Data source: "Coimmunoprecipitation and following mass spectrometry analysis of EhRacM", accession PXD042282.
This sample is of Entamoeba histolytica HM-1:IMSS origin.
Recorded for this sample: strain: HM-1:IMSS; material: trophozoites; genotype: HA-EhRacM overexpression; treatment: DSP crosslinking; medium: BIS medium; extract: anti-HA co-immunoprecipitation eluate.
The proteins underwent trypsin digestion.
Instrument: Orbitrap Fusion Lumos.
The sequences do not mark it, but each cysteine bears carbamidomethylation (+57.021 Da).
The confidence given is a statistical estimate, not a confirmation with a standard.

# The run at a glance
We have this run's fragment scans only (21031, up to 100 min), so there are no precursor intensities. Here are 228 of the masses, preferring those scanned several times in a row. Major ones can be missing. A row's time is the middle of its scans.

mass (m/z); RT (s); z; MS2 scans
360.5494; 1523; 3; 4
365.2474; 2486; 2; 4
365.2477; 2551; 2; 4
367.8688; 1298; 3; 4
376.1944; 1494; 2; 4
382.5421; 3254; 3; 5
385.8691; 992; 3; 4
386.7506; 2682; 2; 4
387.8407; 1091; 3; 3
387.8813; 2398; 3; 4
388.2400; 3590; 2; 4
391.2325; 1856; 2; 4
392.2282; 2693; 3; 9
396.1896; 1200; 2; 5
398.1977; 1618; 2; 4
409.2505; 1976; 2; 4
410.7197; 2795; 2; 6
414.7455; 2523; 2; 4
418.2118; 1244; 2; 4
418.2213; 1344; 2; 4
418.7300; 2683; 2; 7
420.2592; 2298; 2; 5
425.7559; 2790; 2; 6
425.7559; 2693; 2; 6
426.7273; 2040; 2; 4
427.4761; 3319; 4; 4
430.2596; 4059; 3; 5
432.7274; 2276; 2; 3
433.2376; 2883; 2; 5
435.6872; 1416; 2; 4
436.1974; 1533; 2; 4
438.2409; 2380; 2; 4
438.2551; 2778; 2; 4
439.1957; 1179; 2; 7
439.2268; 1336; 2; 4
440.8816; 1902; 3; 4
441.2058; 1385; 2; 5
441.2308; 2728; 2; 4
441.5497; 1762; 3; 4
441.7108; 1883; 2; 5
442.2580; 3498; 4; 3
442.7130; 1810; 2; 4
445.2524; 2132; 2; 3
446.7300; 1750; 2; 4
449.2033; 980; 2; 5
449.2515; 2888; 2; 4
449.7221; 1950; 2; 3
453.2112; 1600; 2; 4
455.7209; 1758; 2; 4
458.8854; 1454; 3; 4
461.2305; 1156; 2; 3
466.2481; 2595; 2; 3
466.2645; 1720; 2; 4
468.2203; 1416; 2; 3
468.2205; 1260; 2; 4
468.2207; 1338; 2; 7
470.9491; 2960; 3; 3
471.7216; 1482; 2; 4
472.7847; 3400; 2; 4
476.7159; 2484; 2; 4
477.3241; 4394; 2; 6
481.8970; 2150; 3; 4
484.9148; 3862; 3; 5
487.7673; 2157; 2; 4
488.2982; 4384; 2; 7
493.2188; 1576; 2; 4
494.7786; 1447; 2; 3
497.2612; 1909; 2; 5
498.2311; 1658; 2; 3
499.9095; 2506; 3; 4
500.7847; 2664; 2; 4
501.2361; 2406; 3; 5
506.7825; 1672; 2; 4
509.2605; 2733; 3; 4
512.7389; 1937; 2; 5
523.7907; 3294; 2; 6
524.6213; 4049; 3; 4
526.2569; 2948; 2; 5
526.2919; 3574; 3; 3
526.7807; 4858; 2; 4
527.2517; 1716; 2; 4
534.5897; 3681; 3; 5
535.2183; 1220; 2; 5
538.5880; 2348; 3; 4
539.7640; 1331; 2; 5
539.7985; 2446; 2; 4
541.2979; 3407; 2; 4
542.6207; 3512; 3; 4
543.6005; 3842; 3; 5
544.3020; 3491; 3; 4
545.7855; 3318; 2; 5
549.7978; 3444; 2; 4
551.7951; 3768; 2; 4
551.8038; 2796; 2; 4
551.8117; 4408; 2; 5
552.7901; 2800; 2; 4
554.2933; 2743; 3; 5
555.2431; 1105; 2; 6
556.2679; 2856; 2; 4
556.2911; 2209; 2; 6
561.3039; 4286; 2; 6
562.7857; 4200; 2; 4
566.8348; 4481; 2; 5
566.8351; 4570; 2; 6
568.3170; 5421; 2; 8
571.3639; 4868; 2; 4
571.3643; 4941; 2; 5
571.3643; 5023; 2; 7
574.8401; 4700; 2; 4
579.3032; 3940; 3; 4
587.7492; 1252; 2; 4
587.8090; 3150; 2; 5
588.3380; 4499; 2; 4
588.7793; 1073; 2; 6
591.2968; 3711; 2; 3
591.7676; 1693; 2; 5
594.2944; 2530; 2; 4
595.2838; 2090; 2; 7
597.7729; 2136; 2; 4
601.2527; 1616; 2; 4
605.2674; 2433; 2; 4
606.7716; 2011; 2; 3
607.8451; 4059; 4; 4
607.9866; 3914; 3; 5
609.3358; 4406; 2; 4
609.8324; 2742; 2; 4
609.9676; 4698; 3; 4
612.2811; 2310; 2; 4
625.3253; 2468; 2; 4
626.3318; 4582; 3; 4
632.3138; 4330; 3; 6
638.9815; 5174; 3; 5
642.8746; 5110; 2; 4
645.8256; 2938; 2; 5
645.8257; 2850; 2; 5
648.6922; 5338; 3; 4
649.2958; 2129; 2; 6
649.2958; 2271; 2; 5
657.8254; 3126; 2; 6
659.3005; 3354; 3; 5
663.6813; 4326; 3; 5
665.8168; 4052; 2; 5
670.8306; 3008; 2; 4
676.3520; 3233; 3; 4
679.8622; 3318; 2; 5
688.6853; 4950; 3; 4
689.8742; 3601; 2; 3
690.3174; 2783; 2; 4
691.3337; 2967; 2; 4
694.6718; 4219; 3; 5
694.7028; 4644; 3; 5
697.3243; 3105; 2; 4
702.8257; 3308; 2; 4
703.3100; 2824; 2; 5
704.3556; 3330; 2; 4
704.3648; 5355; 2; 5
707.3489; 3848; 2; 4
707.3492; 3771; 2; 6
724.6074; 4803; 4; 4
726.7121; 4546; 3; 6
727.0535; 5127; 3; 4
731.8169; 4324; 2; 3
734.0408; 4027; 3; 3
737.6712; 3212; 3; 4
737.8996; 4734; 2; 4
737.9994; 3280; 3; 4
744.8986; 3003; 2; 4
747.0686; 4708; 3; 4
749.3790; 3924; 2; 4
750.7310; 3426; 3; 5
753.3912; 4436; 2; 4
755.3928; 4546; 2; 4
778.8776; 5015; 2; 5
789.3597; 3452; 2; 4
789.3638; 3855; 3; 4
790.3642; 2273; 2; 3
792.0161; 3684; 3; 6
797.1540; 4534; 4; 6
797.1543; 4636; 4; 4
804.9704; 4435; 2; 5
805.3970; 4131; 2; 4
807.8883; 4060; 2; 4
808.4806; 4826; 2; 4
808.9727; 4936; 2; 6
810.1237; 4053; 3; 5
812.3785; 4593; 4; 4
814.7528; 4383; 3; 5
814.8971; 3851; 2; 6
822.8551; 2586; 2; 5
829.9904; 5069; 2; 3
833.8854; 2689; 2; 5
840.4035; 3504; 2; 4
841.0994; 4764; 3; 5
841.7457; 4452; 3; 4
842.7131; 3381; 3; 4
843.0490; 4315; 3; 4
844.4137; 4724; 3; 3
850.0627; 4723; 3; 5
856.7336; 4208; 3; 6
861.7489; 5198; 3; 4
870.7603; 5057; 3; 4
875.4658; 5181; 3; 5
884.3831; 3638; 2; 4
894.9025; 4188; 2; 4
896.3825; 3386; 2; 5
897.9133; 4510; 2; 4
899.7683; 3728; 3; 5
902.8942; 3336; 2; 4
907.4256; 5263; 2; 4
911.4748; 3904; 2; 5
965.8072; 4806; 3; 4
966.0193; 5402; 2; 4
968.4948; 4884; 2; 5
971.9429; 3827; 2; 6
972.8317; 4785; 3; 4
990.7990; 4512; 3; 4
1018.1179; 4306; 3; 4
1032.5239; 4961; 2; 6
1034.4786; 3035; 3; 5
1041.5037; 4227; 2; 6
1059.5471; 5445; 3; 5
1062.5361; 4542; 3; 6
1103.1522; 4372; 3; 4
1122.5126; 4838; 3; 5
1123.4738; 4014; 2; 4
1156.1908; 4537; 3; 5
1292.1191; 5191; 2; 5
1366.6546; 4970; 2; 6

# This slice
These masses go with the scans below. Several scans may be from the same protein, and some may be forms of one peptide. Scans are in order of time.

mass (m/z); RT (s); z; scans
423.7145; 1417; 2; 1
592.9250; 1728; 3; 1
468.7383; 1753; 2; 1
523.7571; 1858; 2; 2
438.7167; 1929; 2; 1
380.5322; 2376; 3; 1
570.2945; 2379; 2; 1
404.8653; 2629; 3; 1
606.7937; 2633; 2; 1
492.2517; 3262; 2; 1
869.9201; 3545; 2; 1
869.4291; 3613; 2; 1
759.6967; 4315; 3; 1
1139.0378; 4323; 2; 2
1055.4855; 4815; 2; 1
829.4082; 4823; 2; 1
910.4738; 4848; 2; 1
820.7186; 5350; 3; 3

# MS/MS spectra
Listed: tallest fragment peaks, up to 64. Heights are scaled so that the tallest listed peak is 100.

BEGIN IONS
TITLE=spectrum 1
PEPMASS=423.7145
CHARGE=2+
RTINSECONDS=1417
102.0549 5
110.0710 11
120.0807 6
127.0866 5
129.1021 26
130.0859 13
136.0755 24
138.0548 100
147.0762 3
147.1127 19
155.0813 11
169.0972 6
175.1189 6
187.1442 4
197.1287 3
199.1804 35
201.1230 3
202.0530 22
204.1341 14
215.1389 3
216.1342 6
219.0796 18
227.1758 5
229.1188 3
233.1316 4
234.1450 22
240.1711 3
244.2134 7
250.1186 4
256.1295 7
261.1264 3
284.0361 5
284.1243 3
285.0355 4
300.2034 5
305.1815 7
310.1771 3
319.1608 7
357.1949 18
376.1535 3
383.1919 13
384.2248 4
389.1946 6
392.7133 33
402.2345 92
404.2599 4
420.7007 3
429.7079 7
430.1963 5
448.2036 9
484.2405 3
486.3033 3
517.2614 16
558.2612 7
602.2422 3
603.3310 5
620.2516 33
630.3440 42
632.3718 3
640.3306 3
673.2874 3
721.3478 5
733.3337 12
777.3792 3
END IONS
Assignment: IIGDEN(deam)GK
Match probability: 99%
From: Glutamate synthase beta subunit, putative (EHI_110520, C4LUA1)
Peak identities: 147.1127 (y1) | 204.1341 (y2) | 319.1608 (y3) | 448.2036 (y4) | 620.2516 (y6) | 733.3337 (y7) | 227.1758 (b2) | 129.1021 (y1-18) | 130.0859 (y1-17) | 430.1963 (y4-18) | 602.2422 (y6-18) | 199.1804 (a2) | 102.0549 (E immonium)

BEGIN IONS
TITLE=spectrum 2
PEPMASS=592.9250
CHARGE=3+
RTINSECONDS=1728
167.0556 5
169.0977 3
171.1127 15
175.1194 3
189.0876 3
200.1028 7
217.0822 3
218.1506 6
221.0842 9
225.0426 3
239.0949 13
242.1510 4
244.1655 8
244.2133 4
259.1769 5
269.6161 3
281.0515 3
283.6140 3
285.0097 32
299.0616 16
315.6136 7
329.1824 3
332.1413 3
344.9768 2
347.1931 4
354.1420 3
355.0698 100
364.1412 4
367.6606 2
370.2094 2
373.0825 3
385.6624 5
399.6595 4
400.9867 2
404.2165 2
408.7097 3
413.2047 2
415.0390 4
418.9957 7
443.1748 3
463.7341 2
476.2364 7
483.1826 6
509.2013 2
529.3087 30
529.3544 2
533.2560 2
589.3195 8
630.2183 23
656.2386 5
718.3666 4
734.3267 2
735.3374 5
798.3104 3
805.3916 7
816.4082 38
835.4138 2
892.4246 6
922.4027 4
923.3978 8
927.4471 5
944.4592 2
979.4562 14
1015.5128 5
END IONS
Assignment: SEHEM(ox)PASSSEIEEAK
Match probability: 99%
From: Glutamate synthase beta subunit, putative (EHI_110520, C4LUA1)
Peak identities: 218.1506 (y2) | 347.1931 (y3) | 476.2364 (y4) | 589.3195 (y5) | 718.3666 (y6) | 805.3916 (y7) | 892.4246 (y8) | 979.4562 (y9) | 217.0822 (b2) | 354.1420 (b3) | 483.1826 (b4) | 630.2183 (b5) | 315.6136 (b5^2) | 364.1412 (b6^2) | 798.3104 (b7) | 399.6595 (b7^2) | 443.1748 (b8^2) | 329.1824 (y3-18) | 189.0876 (a2)
Probable co-eluting peptide: VAAQPSVEAADK (2+, m/z 593.31): 171.1127 (b2) | 242.1510 (b3) | 370.2094 (b4) | 404.2165 (y4) | 533.2560 (y5) | 816.4082 (y8) | 1015.5128 (y10)

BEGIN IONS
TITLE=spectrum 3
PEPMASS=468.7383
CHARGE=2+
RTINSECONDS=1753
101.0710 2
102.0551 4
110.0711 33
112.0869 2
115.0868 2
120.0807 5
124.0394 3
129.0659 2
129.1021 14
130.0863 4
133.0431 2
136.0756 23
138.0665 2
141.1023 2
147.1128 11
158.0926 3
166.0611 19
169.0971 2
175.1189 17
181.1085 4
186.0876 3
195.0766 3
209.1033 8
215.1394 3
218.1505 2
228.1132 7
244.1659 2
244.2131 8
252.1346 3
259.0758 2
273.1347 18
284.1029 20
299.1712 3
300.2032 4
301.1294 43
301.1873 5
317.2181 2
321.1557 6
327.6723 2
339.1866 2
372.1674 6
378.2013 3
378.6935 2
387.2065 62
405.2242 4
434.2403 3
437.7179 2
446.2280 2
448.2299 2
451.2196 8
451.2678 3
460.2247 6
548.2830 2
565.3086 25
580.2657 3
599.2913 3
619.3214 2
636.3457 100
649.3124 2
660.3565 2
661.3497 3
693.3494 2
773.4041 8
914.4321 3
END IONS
Assignment: YHANLYR
Match probability: 99%
From: Proteasome subunit beta (EHI_049330, C4LUD5)
Peak identities: 175.1189 (y1) | 451.2678 (y3) | 565.3086 (y4) | 636.3457 (y5) | 773.4041 (y6) | 387.2065 (y6^2) | 301.1294 (b2) | 372.1674 (b3) | 599.2913 (b5) | 158.0926 (y1-17) | 321.1557 (y2-17) | 434.2403 (y3-17) | 548.2830 (y4-17) | 619.3214 (y5-17) | 378.6935 (y6-17^2) | 273.1347 (a2) | 460.2247 (precursor-17^2) | 181.1085 (int(HA-28)) | 186.0876 (int(AN)) | 209.1033 (int(HA)) | 299.1712 (int(ANL)) | 110.0711 (H immonium) | 112.0869 (R-17 immonium) | 136.0756 (Y immonium)

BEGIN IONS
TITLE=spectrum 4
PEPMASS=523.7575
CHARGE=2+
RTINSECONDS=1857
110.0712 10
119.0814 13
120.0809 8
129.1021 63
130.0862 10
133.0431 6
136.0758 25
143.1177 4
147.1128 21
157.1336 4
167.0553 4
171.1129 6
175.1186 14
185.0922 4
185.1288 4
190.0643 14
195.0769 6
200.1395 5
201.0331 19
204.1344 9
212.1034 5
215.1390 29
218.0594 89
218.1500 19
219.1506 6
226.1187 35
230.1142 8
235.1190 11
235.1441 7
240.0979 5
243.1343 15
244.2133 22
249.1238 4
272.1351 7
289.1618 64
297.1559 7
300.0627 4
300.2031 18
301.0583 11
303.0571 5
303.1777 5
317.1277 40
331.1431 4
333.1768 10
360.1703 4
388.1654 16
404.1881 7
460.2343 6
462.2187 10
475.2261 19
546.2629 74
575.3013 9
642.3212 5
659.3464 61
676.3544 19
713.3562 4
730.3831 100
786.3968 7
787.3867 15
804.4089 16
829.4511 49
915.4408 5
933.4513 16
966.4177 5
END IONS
Assignment: GCVAIAADNR
Match probability: 99%
From: Proteasome subunit beta (EHI_049330, C4LUD5)
Peak identities: 175.1186 (y1) | 289.1618 (y2) | 404.1881 (y3) | 475.2261 (y4) | 546.2629 (y5) | 659.3464 (y6) | 730.3831 (y7) | 829.4511 (y8) | 218.0594 (b2) | 317.1277 (b3) | 388.1654 (b4) | 272.1351 (y2-17) | 642.3212 (y6-17) | 713.3562 (y7-17) | 190.0643 (a2) | 360.1703 (a4) | 143.1177 (int(VA-28)) | 157.1336 (int(AI-28)) | 171.1129 (int(VA)) | 185.1288 (int(AI)) | 331.1431 (int(CVA)) | 133.0431 (C(cam) immonium)

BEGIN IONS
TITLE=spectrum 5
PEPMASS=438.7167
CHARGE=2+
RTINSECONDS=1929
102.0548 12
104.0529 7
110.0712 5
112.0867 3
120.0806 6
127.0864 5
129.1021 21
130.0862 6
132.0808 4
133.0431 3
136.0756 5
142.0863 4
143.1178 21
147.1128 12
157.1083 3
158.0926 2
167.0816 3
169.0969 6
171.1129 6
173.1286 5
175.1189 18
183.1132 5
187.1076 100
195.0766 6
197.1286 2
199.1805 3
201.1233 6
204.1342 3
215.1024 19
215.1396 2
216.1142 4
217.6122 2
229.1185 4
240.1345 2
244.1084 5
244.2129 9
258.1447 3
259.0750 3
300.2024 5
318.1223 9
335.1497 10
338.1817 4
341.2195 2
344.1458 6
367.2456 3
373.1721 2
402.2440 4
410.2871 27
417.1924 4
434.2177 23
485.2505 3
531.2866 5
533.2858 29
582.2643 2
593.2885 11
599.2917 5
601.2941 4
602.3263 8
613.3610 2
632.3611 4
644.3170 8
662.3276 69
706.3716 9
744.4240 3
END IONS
Assignment: unidentified

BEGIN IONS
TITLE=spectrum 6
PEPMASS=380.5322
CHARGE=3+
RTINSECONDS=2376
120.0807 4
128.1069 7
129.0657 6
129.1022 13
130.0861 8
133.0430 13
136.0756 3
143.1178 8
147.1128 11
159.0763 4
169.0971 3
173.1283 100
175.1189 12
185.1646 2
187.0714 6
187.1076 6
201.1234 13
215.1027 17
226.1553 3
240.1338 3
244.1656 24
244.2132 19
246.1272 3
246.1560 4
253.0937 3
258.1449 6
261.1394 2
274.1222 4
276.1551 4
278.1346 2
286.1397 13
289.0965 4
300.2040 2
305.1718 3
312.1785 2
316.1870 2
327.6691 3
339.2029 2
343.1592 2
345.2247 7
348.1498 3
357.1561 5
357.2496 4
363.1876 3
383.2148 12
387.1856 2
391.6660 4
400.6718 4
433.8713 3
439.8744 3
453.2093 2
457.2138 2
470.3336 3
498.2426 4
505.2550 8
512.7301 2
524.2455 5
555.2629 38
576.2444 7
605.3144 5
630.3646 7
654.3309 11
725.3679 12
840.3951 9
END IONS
Assignment: SIVDAVGDAHR
Match probability: 99%
From: Glutamate synthase beta subunit, putative (EHI_110520, C4LUA1)
Peak identities: 175.1189 (y1) | 312.1785 (y2) | 383.2148 (y3) | 498.2426 (y4) | 555.2629 (y5) | 278.1346 (y5^2) | 654.3309 (y6) | 327.6691 (y6^2) | 725.3679 (y7) | 363.1876 (y7^2) | 840.3951 (y8) | 201.1234 (b2) | 173.1283 (a2) | 159.0763 (int(DA-28)) | 187.0714 (int(DA)) | 187.1076 (int(VD-28)) | 215.1027 (int(VD)) | 286.1397 (int(VDA)) | 343.1592 (int(DAVG))

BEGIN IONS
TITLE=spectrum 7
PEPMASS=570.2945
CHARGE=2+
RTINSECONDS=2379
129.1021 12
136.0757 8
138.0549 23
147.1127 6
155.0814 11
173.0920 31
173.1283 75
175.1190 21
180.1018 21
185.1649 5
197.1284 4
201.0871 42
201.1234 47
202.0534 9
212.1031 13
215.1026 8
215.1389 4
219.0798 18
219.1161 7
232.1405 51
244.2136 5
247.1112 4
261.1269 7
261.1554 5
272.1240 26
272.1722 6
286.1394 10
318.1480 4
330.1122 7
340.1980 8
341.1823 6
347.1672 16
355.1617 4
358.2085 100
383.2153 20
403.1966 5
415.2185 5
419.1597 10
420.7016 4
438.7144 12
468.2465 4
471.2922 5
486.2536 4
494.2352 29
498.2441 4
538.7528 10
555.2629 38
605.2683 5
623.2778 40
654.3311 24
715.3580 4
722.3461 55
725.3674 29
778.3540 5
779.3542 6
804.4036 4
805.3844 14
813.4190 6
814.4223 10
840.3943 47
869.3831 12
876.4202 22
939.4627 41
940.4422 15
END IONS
Same neutral mass as scan 6, in a different charge state and at about the same time. The peaks in common include scan 6's b2, y1, y3, y4, y5, y6, y7 and y8.
Assignment: SIVDAVGDAHR
Match probability: 99%
From: Glutamate synthase beta subunit, putative (EHI_110520, C4LUA1)
Peak identities: 175.1190 (y1) | 383.2153 (y3) | 498.2441 (y4) | 555.2629 (y5) | 654.3311 (y6) | 725.3674 (y7) | 840.3943 (y8) | 420.7016 (y8^2) | 939.4627 (y9) | 201.1234 (b2) | 415.2185 (b4) | 486.2536 (b5) | 468.2465 (b5-18) | 173.1283 (a2) | 272.1240 (int(VGD)) | 286.1394 (int(VDA))

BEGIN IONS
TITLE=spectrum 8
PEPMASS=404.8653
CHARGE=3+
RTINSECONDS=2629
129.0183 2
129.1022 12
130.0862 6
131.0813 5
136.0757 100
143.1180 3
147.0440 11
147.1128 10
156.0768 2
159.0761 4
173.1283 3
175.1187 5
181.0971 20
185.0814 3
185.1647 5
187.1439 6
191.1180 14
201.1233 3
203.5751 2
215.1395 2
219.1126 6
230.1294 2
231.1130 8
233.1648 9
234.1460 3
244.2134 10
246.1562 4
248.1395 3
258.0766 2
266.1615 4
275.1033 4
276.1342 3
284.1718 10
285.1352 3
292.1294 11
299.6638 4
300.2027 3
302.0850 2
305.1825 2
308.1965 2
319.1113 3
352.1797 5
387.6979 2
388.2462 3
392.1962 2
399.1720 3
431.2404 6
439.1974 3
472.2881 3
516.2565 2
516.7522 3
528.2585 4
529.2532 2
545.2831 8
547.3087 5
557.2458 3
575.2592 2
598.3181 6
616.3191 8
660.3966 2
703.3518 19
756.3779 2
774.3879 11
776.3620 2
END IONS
Assignment: YQFASANFHK
Match probability: 99%
From: Proteasome subunit beta (EHI_049330, C4LUD5)
Peak identities: 147.1128 (y1) | 284.1718 (y2) | 431.2404 (y3) | 545.2831 (y4) | 616.3191 (y5) | 703.3518 (y6) | 352.1797 (y6^2) | 774.3879 (y7) | 387.6979 (y7^2) | 292.1294 (b2) | 439.1974 (b3) | 129.1022 (y1-18) | 130.0862 (y1-17) | 266.1615 (y2-18) | 528.2585 (y4-17) | 756.3779 (y7-18) | 516.2565 (y9-18^2) | 516.7522 (y9-17^2) | 275.1033 (b2-17) | 131.0813 (int(AS-28)) | 159.0761 (int(AS)) | 191.1180 (int(FA-28)) | 219.1126 (int(FA)) | 248.1395 (int(QF-28)) | 276.1342 (int(QF)) | 285.1352 (int(FH)) | 136.0757 (Y immonium)

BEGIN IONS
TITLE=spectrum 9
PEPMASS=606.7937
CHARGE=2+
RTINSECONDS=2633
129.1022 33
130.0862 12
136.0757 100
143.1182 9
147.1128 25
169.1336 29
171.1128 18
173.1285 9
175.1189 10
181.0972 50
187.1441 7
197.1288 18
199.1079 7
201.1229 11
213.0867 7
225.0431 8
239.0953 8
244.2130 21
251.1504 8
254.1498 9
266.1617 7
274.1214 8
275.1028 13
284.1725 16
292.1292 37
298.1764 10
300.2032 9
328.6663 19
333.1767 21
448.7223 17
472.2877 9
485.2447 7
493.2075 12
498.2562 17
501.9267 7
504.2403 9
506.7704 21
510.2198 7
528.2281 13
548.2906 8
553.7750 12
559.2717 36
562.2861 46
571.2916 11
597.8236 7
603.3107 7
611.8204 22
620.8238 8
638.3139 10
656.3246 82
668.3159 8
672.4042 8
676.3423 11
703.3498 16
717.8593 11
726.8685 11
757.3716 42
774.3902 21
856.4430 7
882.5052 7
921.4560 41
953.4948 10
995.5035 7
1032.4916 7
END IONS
Same neutral mass as scan 8, at another charge and at about the same time. Recurring here: that scan's b2, y1, y2, y6 and y7.
Assignment: YQFASANFHK
Match probability: 99%
From: Proteasome subunit beta (EHI_049330, C4LUD5)
Peak identities: 147.1128 (y1) | 284.1725 (y2) | 703.3498 (y6) | 774.3902 (y7) | 921.4560 (y8) | 292.1292 (b2) | 129.1022 (y1-18) | 130.0862 (y1-17) | 266.1617 (y2-18) | 757.3716 (y7-17) | 1032.4916 (y9-17) | 274.1214 (b2-18) | 275.1028 (b2-17) | 493.2075 (b4-17) | 136.0757 (Y immonium)

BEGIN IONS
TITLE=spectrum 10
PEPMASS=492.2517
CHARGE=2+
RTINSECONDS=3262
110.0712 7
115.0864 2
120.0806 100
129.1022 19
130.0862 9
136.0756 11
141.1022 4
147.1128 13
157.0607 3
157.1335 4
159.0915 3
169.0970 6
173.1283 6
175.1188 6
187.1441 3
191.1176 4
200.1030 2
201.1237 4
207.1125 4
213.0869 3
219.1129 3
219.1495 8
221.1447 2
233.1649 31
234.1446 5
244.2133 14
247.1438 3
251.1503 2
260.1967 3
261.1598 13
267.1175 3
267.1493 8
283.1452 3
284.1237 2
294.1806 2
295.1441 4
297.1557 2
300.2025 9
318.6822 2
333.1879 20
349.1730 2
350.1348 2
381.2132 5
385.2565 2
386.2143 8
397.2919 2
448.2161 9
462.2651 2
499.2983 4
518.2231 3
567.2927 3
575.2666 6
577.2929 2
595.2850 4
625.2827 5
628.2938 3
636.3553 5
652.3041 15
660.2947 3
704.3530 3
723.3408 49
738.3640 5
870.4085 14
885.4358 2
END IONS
Assignment: none found

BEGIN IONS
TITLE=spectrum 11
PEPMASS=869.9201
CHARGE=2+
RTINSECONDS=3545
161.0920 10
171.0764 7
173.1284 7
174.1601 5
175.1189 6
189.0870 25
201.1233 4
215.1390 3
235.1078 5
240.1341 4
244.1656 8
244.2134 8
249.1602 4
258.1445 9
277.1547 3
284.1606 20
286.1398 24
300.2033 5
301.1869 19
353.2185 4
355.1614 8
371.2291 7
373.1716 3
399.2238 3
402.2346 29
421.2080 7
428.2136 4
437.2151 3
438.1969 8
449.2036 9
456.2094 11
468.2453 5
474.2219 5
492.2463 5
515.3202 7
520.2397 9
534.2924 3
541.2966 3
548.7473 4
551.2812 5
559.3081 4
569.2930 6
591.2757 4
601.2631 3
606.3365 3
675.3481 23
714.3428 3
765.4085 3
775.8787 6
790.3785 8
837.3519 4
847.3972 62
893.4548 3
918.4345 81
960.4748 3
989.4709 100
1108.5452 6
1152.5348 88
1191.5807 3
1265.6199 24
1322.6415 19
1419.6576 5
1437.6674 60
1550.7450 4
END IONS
Assignment: TSIN(deam)GLYAAGDCITGPK
Match probability: 99%
From: Glutamate synthase beta subunit, putative (EHI_110520, C4LUA1)
Peak identities: 244.1656 (y2) | 301.1869 (y3) | 402.2346 (y4) | 515.3202 (y5) | 675.3481 (y6) | 790.3785 (y7) | 847.3972 (y8) | 918.4345 (y9) | 989.4709 (y10) | 1152.5348 (y11) | 1265.6199 (y12) | 1322.6415 (y13) | 1437.6674 (y14) | 1550.7450 (y15) | 775.8787 (y15^2) | 189.0870 (b2) | 474.2219 (b5) | 1419.6576 (y14-18) | 171.0764 (b2-18) | 284.1606 (b3-18) | 456.2094 (b5-18) | 569.2930 (b6-18) | 161.0920 (a2) | 173.1284 (int(SI-28)) | 201.1233 (int(SI)) | 215.1390 (int(IT)) | 235.1078 (int(YA)) | 249.1602 (int(LY-28)) | 277.1547 (int(LY)) | 286.1398 (int(IN(deam)G)) | 373.1716 (int(SIN(deam)G)) | 399.2238 (int(IN(deam)GL)) | 449.2036 (int(N(deam)GLY))

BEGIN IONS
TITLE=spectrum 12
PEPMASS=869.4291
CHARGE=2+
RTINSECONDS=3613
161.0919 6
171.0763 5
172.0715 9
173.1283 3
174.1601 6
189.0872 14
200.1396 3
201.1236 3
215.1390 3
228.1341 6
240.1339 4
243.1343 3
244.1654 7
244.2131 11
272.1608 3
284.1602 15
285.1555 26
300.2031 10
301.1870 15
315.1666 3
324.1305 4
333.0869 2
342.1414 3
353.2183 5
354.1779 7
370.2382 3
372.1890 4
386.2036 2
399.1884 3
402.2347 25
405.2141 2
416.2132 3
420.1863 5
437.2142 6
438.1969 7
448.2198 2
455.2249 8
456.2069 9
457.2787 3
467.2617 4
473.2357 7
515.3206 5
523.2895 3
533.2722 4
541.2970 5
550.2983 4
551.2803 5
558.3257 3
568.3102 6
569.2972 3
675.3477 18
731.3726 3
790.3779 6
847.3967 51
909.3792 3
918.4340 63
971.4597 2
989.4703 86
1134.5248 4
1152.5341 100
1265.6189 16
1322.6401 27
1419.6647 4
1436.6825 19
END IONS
Compared with scan 11, the neutral mass is about 0.98 Da lighter. Shared peaks include that scan's y6, y7, y8, y9, y10, y11, y12 and y13. Shifted by that mass: that scan's b5 to 473.2357, y14 to 1436.6825.
Assignment: TSINGLYAAGDCITGPK
Match probability: 99%
From: Glutamate synthase beta subunit, putative (EHI_110520, C4LUA1)
Peak identities: 244.1654 (y2) | 301.1870 (y3) | 402.2347 (y4) | 515.3206 (y5) | 675.3477 (y6) | 790.3779 (y7) | 847.3967 (y8) | 918.4340 (y9) | 989.4703 (y10) | 1152.5341 (y11) | 1265.6189 (y12) | 1322.6401 (y13) | 1436.6825 (y14) | 189.0872 (b2) | 416.2132 (b4) | 473.2357 (b5) | 971.4597 (y10-18) | 1134.5248 (y11-18) | 171.0763 (b2-18) | 284.1602 (b3-18) | 399.1884 (b4-17) | 455.2249 (b5-18) | 456.2069 (b5-17) | 568.3102 (b6-18) | 569.2972 (b6-17) | 731.3726 (b7-18) | 1419.6647 (b14-18) | 161.0919 (a2) | 172.0715 (int(NG)) | 173.1283 (int(SI-28)) | 200.1396 (int(IN-28)) | 201.1236 (int(SI)) | 215.1390 (int(IT)) | 228.1341 (int(IN)) | 272.1608 (int(ITG)) | 285.1555 (int(ING)) | 315.1666 (int(SIN)) | 333.0869 (int(GDC)) | 372.1890 (int(SING)) | 405.2141 (int(GLYA)) | 448.2198 (int(NGLY))

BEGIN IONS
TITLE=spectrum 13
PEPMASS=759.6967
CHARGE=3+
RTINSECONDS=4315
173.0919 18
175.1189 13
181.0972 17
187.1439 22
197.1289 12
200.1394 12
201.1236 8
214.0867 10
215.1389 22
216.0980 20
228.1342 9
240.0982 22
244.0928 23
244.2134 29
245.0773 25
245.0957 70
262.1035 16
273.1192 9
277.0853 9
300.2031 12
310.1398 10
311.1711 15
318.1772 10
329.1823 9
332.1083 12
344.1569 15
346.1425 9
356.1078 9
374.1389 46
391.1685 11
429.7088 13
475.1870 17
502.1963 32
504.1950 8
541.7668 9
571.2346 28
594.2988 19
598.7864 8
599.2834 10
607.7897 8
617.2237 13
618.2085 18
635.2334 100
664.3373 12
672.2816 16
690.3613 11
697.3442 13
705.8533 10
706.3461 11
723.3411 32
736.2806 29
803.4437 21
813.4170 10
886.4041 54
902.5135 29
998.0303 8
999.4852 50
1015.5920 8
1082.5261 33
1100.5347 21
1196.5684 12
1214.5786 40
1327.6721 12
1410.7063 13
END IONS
Assignment: ASNAIHEYLTNLTITPM(ox)EQD
Match probability: 99%
From: Glutamate synthase beta subunit, putative (EHI_110520, C4LUA1)
Peak identities: 262.1035 (y2) | 635.2334 (y5) | 736.2806 (y6) | 273.1192 (b3) | 344.1569 (b4) | 594.2988 (b6) | 723.3411 (b7) | 886.4041 (b8) | 999.4852 (b9) | 1100.5347 (b10) | 1214.5786 (b11) | 607.7897 (b11^2) | 1327.6721 (b12) | 664.3373 (b12^2) | 244.0928 (y2-18) | 245.0773 (y2-17) | 571.2346 (y5-64) | 617.2237 (y5-18) | 618.2085 (y5-17) | 672.2816 (y6-64) | 1082.5261 (b10-18) | 541.7668 (b10-18^2) | 1196.5684 (b11-18) | 598.7864 (b11-18^2) | 599.2834 (b11-17^2) | 1410.7063 (b13-18) | 705.8533 (b13-18^2) | 706.3461 (b13-17^2) | 813.4170 (b15-17^2) | 187.1439 (int(LT-28)) | 197.1289 (int(LT-18)) | 200.1394 (int(NL-28)) | 215.1389 (int(LT)) | 216.0980 (int(TN)) | 228.1342 (int(NL)) | 245.0957 (int(PM(ox))) | 277.0853 (int(M(ox)E)) | 311.1711 (int(LTN-18)) | 329.1823 (int(LTN)) | 346.1425 (int(TPM(ox))) | 374.1389 (int(PM(ox)E)) | 475.1870 (int(TPM(ox)E)) | 502.1963 (int(PM(ox)EQ))
Probable co-eluting peptide: TATDDIVLCIVGNK (2+, m/z 759.90): 173.0919 (b2) | 318.1772 (y3) | 504.1950 (b5) | 690.3613 (y6) | 803.4437 (y7) | 902.5135 (y8) | 1015.5920 (y9)

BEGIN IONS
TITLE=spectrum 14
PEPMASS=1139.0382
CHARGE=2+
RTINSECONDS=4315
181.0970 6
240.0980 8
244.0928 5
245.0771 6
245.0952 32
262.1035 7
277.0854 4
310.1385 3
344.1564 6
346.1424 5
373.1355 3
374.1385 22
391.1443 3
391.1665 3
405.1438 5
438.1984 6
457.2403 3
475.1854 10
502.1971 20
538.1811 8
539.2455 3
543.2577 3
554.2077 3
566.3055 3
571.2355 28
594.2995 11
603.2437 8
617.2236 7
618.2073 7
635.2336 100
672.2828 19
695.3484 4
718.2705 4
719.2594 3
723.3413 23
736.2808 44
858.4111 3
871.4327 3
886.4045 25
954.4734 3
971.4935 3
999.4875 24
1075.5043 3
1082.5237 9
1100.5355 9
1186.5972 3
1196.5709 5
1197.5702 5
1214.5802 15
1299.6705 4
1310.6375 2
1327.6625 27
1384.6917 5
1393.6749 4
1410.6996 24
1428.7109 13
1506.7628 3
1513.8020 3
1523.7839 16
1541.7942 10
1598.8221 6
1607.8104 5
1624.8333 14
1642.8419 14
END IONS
Same neutral mass as scan 13, at another charge and at about the same time. The peaks in common include that scan's b8, b9, b10, b11, b12, y2, y5 and y6.
Assignment: ASNAIHEYLTNLTITPM(ox)EQD
Match probability: 99%
From: Glutamate synthase beta subunit, putative (EHI_110520, C4LUA1)
Peak identities: 262.1035 (y2) | 391.1443 (y3) | 538.1811 (y4) | 635.2336 (y5) | 736.2808 (y6) | 344.1564 (b4) | 457.2403 (b5) | 594.2995 (b6) | 723.3413 (b7) | 886.4045 (b8) | 999.4875 (b9) | 1100.5355 (b10) | 1214.5802 (b11) | 1327.6625 (b12) | 1428.7109 (b13) | 1541.7942 (b14) | 1642.8419 (b15) | 244.0928 (y2-18) | 245.0771 (y2-17) | 373.1355 (y3-18) | 571.2355 (y5-64) | 617.2236 (y5-18) | 618.2073 (y5-17) | 672.2828 (y6-64) | 718.2705 (y6-18) | 719.2594 (y6-17) | 1082.5237 (b10-18) | 1196.5709 (b11-18) | 1310.6375 (b12-17) | 1410.6996 (b13-18) | 1523.7839 (b14-18) | 1624.8333 (b15-18) | 566.3055 (a6) | 695.3484 (a7) | 858.4111 (a8) | 971.4935 (a9) | 1299.6705 (a12) | 1513.8020 (a14) | 245.0952 (int(PM(ox))) | 277.0854 (int(M(ox)E)) | 346.1424 (int(TPM(ox))) | 374.1385 (int(PM(ox)E)) | 405.1438 (int(M(ox)EQ)) | 475.1854 (int(TPM(ox)E)) | 502.1971 (int(PM(ox)EQ)) | 543.2577 (int(IHEY)) | 1197.5702 (b11-18 13C)

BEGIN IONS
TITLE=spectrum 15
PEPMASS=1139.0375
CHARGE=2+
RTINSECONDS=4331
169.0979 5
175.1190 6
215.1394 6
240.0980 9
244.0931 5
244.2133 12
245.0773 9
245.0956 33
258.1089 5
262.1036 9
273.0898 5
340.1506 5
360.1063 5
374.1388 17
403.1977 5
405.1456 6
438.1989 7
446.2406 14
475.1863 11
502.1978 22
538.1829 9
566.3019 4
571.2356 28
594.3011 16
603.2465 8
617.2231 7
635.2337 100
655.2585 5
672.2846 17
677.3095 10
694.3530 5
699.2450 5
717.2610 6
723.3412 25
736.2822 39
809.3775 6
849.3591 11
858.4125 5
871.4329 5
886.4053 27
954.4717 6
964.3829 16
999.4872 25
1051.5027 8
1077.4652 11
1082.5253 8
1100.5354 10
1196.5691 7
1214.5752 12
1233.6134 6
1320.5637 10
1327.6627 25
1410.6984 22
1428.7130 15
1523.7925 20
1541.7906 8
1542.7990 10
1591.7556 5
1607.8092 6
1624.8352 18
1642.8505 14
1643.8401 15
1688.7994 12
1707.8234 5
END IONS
Same precursor as scan 14 and at about the same time. Shared peaks include scan 14's b12, b13, b14, b15, y2, y4, y5 and y6.
Assignment: ASNAIHEYLTNLTITPM(ox)EQD
Match probability: 99%
From: Glutamate synthase beta subunit, putative (EHI_110520, C4LUA1)
Peak identities: 262.1036 (y2) | 538.1829 (y4) | 635.2337 (y5) | 736.2822 (y6) | 849.3591 (y7) | 594.3011 (b6) | 723.3412 (b7) | 886.4053 (b8) | 999.4872 (b9) | 1100.5354 (b10) | 1214.5752 (b11) | 1327.6627 (b12) | 1428.7130 (b13) | 1541.7906 (b14) | 1642.8505 (b15) | 244.0931 (y2-18) | 245.0773 (y2-17) | 571.2356 (y5-64) | 617.2231 (y5-18) | 672.2846 (y6-64) | 1082.5253 (b10-18) | 1196.5691 (b11-18) | 1410.6984 (b13-18) | 1523.7925 (b14-18) | 1624.8352 (b15-18) | 566.3019 (a6) | 858.4125 (a8) | 215.1394 (int(LT)) | 240.0980 (int(EQ-18)) | 245.0956 (int(PM(ox))) | 258.1089 (int(EQ)) | 374.1388 (int(PM(ox)E)) | 405.1456 (int(M(ox)EQ)) | 475.1863 (int(TPM(ox)E)) | 502.1978 (int(PM(ox)EQ)) | 1542.7990 (b14 13C) | 1643.8401 (b15 13C)

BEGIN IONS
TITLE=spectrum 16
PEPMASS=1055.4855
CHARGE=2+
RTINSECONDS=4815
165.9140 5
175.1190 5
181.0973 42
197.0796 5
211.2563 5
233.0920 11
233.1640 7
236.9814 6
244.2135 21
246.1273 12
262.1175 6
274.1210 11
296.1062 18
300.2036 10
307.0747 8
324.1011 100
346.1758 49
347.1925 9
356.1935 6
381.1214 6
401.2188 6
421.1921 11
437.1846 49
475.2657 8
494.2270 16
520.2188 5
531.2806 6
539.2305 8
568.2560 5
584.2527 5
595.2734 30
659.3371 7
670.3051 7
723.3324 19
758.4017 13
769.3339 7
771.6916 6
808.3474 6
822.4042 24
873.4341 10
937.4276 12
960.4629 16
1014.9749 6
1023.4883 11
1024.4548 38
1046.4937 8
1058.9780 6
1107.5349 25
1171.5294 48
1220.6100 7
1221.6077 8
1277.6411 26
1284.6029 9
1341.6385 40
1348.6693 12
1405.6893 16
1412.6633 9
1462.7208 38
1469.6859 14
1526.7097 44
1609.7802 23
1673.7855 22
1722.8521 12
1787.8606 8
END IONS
Assignment: YCLFGGAGLFSDVQTM(ox)AEK
Match probability: 99%
From: Proteasome subunit beta (EHI_049330, C4LUD5)
Peak identities: 347.1925 (y3) | 494.2270 (y4) | 595.2734 (y5) | 723.3324 (y6) | 822.4042 (y7) | 937.4276 (y8) | 1024.4548 (y9) | 1171.5294 (y10) | 1284.6029 (y11) | 1341.6385 (y12) | 1412.6633 (y13) | 1469.6859 (y14) | 1526.7097 (y15) | 1673.7855 (y16) | 324.1011 (b2) | 437.1846 (b3) | 584.2527 (b4) | 769.3339 (b7) | 659.3371 (y6-64) | 758.4017 (y7-64) | 873.4341 (y8-64) | 960.4629 (y9-64) | 1107.5349 (y10-64) | 1220.6100 (y11-64) | 1277.6411 (y12-64) | 1348.6693 (y13-64) | 1405.6893 (y14-64) | 1462.7208 (y15-64) | 1609.7802 (y16-64) | 808.3474 (b8-18) | 296.1062 (a2) | 1023.4883 (precursor-64^2) | 246.1273 (int(CL-28)) | 262.1175 (int(FGG)) | 274.1210 (int(CL)) | 421.1921 (int(CLF)) | 1221.6077 (y11-64 13C)

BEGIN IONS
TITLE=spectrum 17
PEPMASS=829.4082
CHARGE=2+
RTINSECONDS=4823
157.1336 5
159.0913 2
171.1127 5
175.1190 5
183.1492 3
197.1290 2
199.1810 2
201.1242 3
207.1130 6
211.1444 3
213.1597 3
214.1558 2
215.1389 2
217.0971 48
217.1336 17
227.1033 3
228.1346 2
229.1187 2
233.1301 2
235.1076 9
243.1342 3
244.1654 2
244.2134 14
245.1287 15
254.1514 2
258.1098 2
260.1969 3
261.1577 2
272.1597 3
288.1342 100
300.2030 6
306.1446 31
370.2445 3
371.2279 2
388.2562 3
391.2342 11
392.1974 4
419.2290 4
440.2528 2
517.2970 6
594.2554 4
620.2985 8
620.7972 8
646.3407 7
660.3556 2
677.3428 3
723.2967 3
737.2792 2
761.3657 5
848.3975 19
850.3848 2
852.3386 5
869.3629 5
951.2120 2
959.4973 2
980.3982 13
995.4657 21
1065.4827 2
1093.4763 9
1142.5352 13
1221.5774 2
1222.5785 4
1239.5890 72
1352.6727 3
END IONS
Assignment: FSALPFFSDEEQIK
Match probability: 99%
From: Cleavage stimulation factor, putative (EHI_170070, C4M1C9)
Peak identities: 260.1969 (y2) | 388.2562 (y3) | 517.2970 (y4) | 646.3407 (y5) | 761.3657 (y6) | 848.3975 (y7) | 995.4657 (y8) | 1142.5352 (y9) | 1239.5890 (y10) | 620.2985 (y10^2) | 1352.6727 (y11) | 235.1076 (b2) | 306.1446 (b3) | 419.2290 (b4) | 370.2445 (y3-18) | 371.2279 (y3-17) | 1221.5774 (y10-18) | 217.0971 (b2-18) | 288.1342 (b3-18) | 207.1130 (a2) | 391.2342 (a4) | 183.1492 (int(LP-28)) | 211.1444 (int(LP)) | 217.1336 (int(PF-28)) | 245.1287 (int(PF)) | 254.1514 (int(SAL-18)) | 258.1098 (int(EQ)) | 272.1597 (int(SAL)) | 392.1974 (int(PFF)) | 594.2554 (int(PFFSD)) | 723.2967 (int(PFFSDE)) | 620.7972 (y10^2 13C)

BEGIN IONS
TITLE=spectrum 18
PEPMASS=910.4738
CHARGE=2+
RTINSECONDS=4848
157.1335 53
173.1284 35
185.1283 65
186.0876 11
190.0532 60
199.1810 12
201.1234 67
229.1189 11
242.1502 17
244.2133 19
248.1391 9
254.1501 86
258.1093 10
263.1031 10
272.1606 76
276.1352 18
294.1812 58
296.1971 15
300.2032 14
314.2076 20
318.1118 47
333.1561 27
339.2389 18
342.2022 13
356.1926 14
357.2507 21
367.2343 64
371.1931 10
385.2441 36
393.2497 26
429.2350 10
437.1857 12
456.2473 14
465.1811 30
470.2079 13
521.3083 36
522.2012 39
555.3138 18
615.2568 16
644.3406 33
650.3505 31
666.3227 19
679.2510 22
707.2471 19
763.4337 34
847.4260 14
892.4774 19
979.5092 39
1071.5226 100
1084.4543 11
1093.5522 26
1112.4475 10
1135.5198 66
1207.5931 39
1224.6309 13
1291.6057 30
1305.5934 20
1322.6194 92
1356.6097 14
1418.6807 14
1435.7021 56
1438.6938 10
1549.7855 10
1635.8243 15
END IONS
Assignment: ALSLLDNNSELEQVFK
Match probability: 99%
From: Cleavage stimulation factor, putative (EHI_170070, C4M1C9)
Peak identities: 294.1812 (y2) | 393.2497 (y3) | 521.3083 (y4) | 650.3505 (y5) | 763.4337 (y6) | 892.4774 (y7) | 979.5092 (y8) | 1093.5522 (y9) | 1207.5931 (y10) | 1322.6194 (y11) | 1435.7021 (y12) | 1635.8243 (y14) | 185.1283 (b2) | 272.1606 (b3) | 385.2441 (b4) | 1305.5934 (y11-17) | 1418.6807 (y12-17) | 254.1501 (b3-18) | 367.2343 (b4-18) | 157.1335 (a2) | 357.2507 (a4) | 173.1284 (int(LS-28)) | 201.1234 (int(LS)) | 229.1189 (int(LD)) | 258.1093 (int(EQ)) | 296.1971 (int(LSL-18)) | 314.2076 (int(LSL)) | 342.2022 (int(LLD)) | 371.1931 (int(LEQ)) | 429.2350 (int(SLLD)) | 456.2473 (int(LLDN))

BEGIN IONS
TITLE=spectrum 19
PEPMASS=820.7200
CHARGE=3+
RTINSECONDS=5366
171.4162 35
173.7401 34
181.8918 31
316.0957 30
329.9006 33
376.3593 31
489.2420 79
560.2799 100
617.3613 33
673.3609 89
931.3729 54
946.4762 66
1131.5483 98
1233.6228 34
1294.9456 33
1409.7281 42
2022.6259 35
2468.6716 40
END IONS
Assignment: EGM(ox)EPEELVEAVGQCLLAAENR
Match probability: 90%
From: Proteasome subunit beta (EHI_049330, C4LUD5)
Peak identities: 489.2420 (y4) | 560.2799 (y5) | 673.3609 (y6) | 946.4762 (y8) | 1131.5483 (y10) | 931.3729 (b8) | 316.0957 (b3-18)

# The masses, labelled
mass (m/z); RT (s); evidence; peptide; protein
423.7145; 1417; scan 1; IIGDEN(deam)GK; Glutamate synthase beta subunit, putative (C4LUA1)
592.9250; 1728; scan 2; SEHEM(ox)PASSSEIEEAK; Glutamate synthase beta subunit, putative (C4LUA1)
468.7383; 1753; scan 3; YHANLYR; Proteasome subunit beta (C4LUD5)
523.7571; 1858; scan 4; GCVAIAADNR; Proteasome subunit beta (C4LUD5)
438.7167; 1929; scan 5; unknown; -
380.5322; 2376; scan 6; SIVDAVGDAHR; Glutamate synthase beta subunit, putative (C4LUA1)
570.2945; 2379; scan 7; SIVDAVGDAHR; Glutamate synthase beta subunit, putative (C4LUA1)
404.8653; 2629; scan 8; YQFASANFHK; Proteasome subunit beta (C4LUD5)
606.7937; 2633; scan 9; YQFASANFHK; Proteasome subunit beta (C4LUD5)
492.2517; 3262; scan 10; unknown; -
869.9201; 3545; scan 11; TSIN(deam)GLYAAGDCITGPK; Glutamate synthase beta subunit, putative (C4LUA1)
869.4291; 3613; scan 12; TSINGLYAAGDCITGPK; Glutamate synthase beta subunit, putative (C4LUA1)
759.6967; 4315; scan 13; ASNAIHEYLTNLTITPM(ox)EQD; Glutamate synthase beta subunit, putative (C4LUA1)
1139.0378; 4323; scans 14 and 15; ASNAIHEYLTNLTITPM(ox)EQD; Glutamate synthase beta subunit, putative (C4LUA1)
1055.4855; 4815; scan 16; YCLFGGAGLFSDVQTM(ox)AEK; Proteasome subunit beta (C4LUD5)
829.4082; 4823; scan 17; FSALPFFSDEEQIK; Cleavage stimulation factor, putative (C4M1C9)
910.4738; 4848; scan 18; ALSLLDNNSELEQVFK; Cleavage stimulation factor, putative (C4M1C9)
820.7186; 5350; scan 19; EGM(ox)EPEELVEAVGQCLLAAENR; Proteasome subunit beta (C4LUD5)

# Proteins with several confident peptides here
- Scans 1, 2, 6, 7, 11, 12, 13, 14 and 15: 5 peptides of Glutamate synthase beta subunit, putative (EHI_110520, C4LUA1). These scans cover residues 295-310, 325-332 and 401-448 of its 448 residues.
- Scans 3, 4, 8, 9, 16 and 19: 5 peptides of Proteasome subunit beta (EHI_049330, C4LUD5). These scans cover residues 20-29, 34-43, 50-68, 71-77 and 156-177 of its 205 residues.
- Scans 17 and 18: 2 peptides of Cleavage stimulation factor, putative (EHI_170070, C4M1C9). These scans cover residues 14-27 and 345-360 of its 550 residues.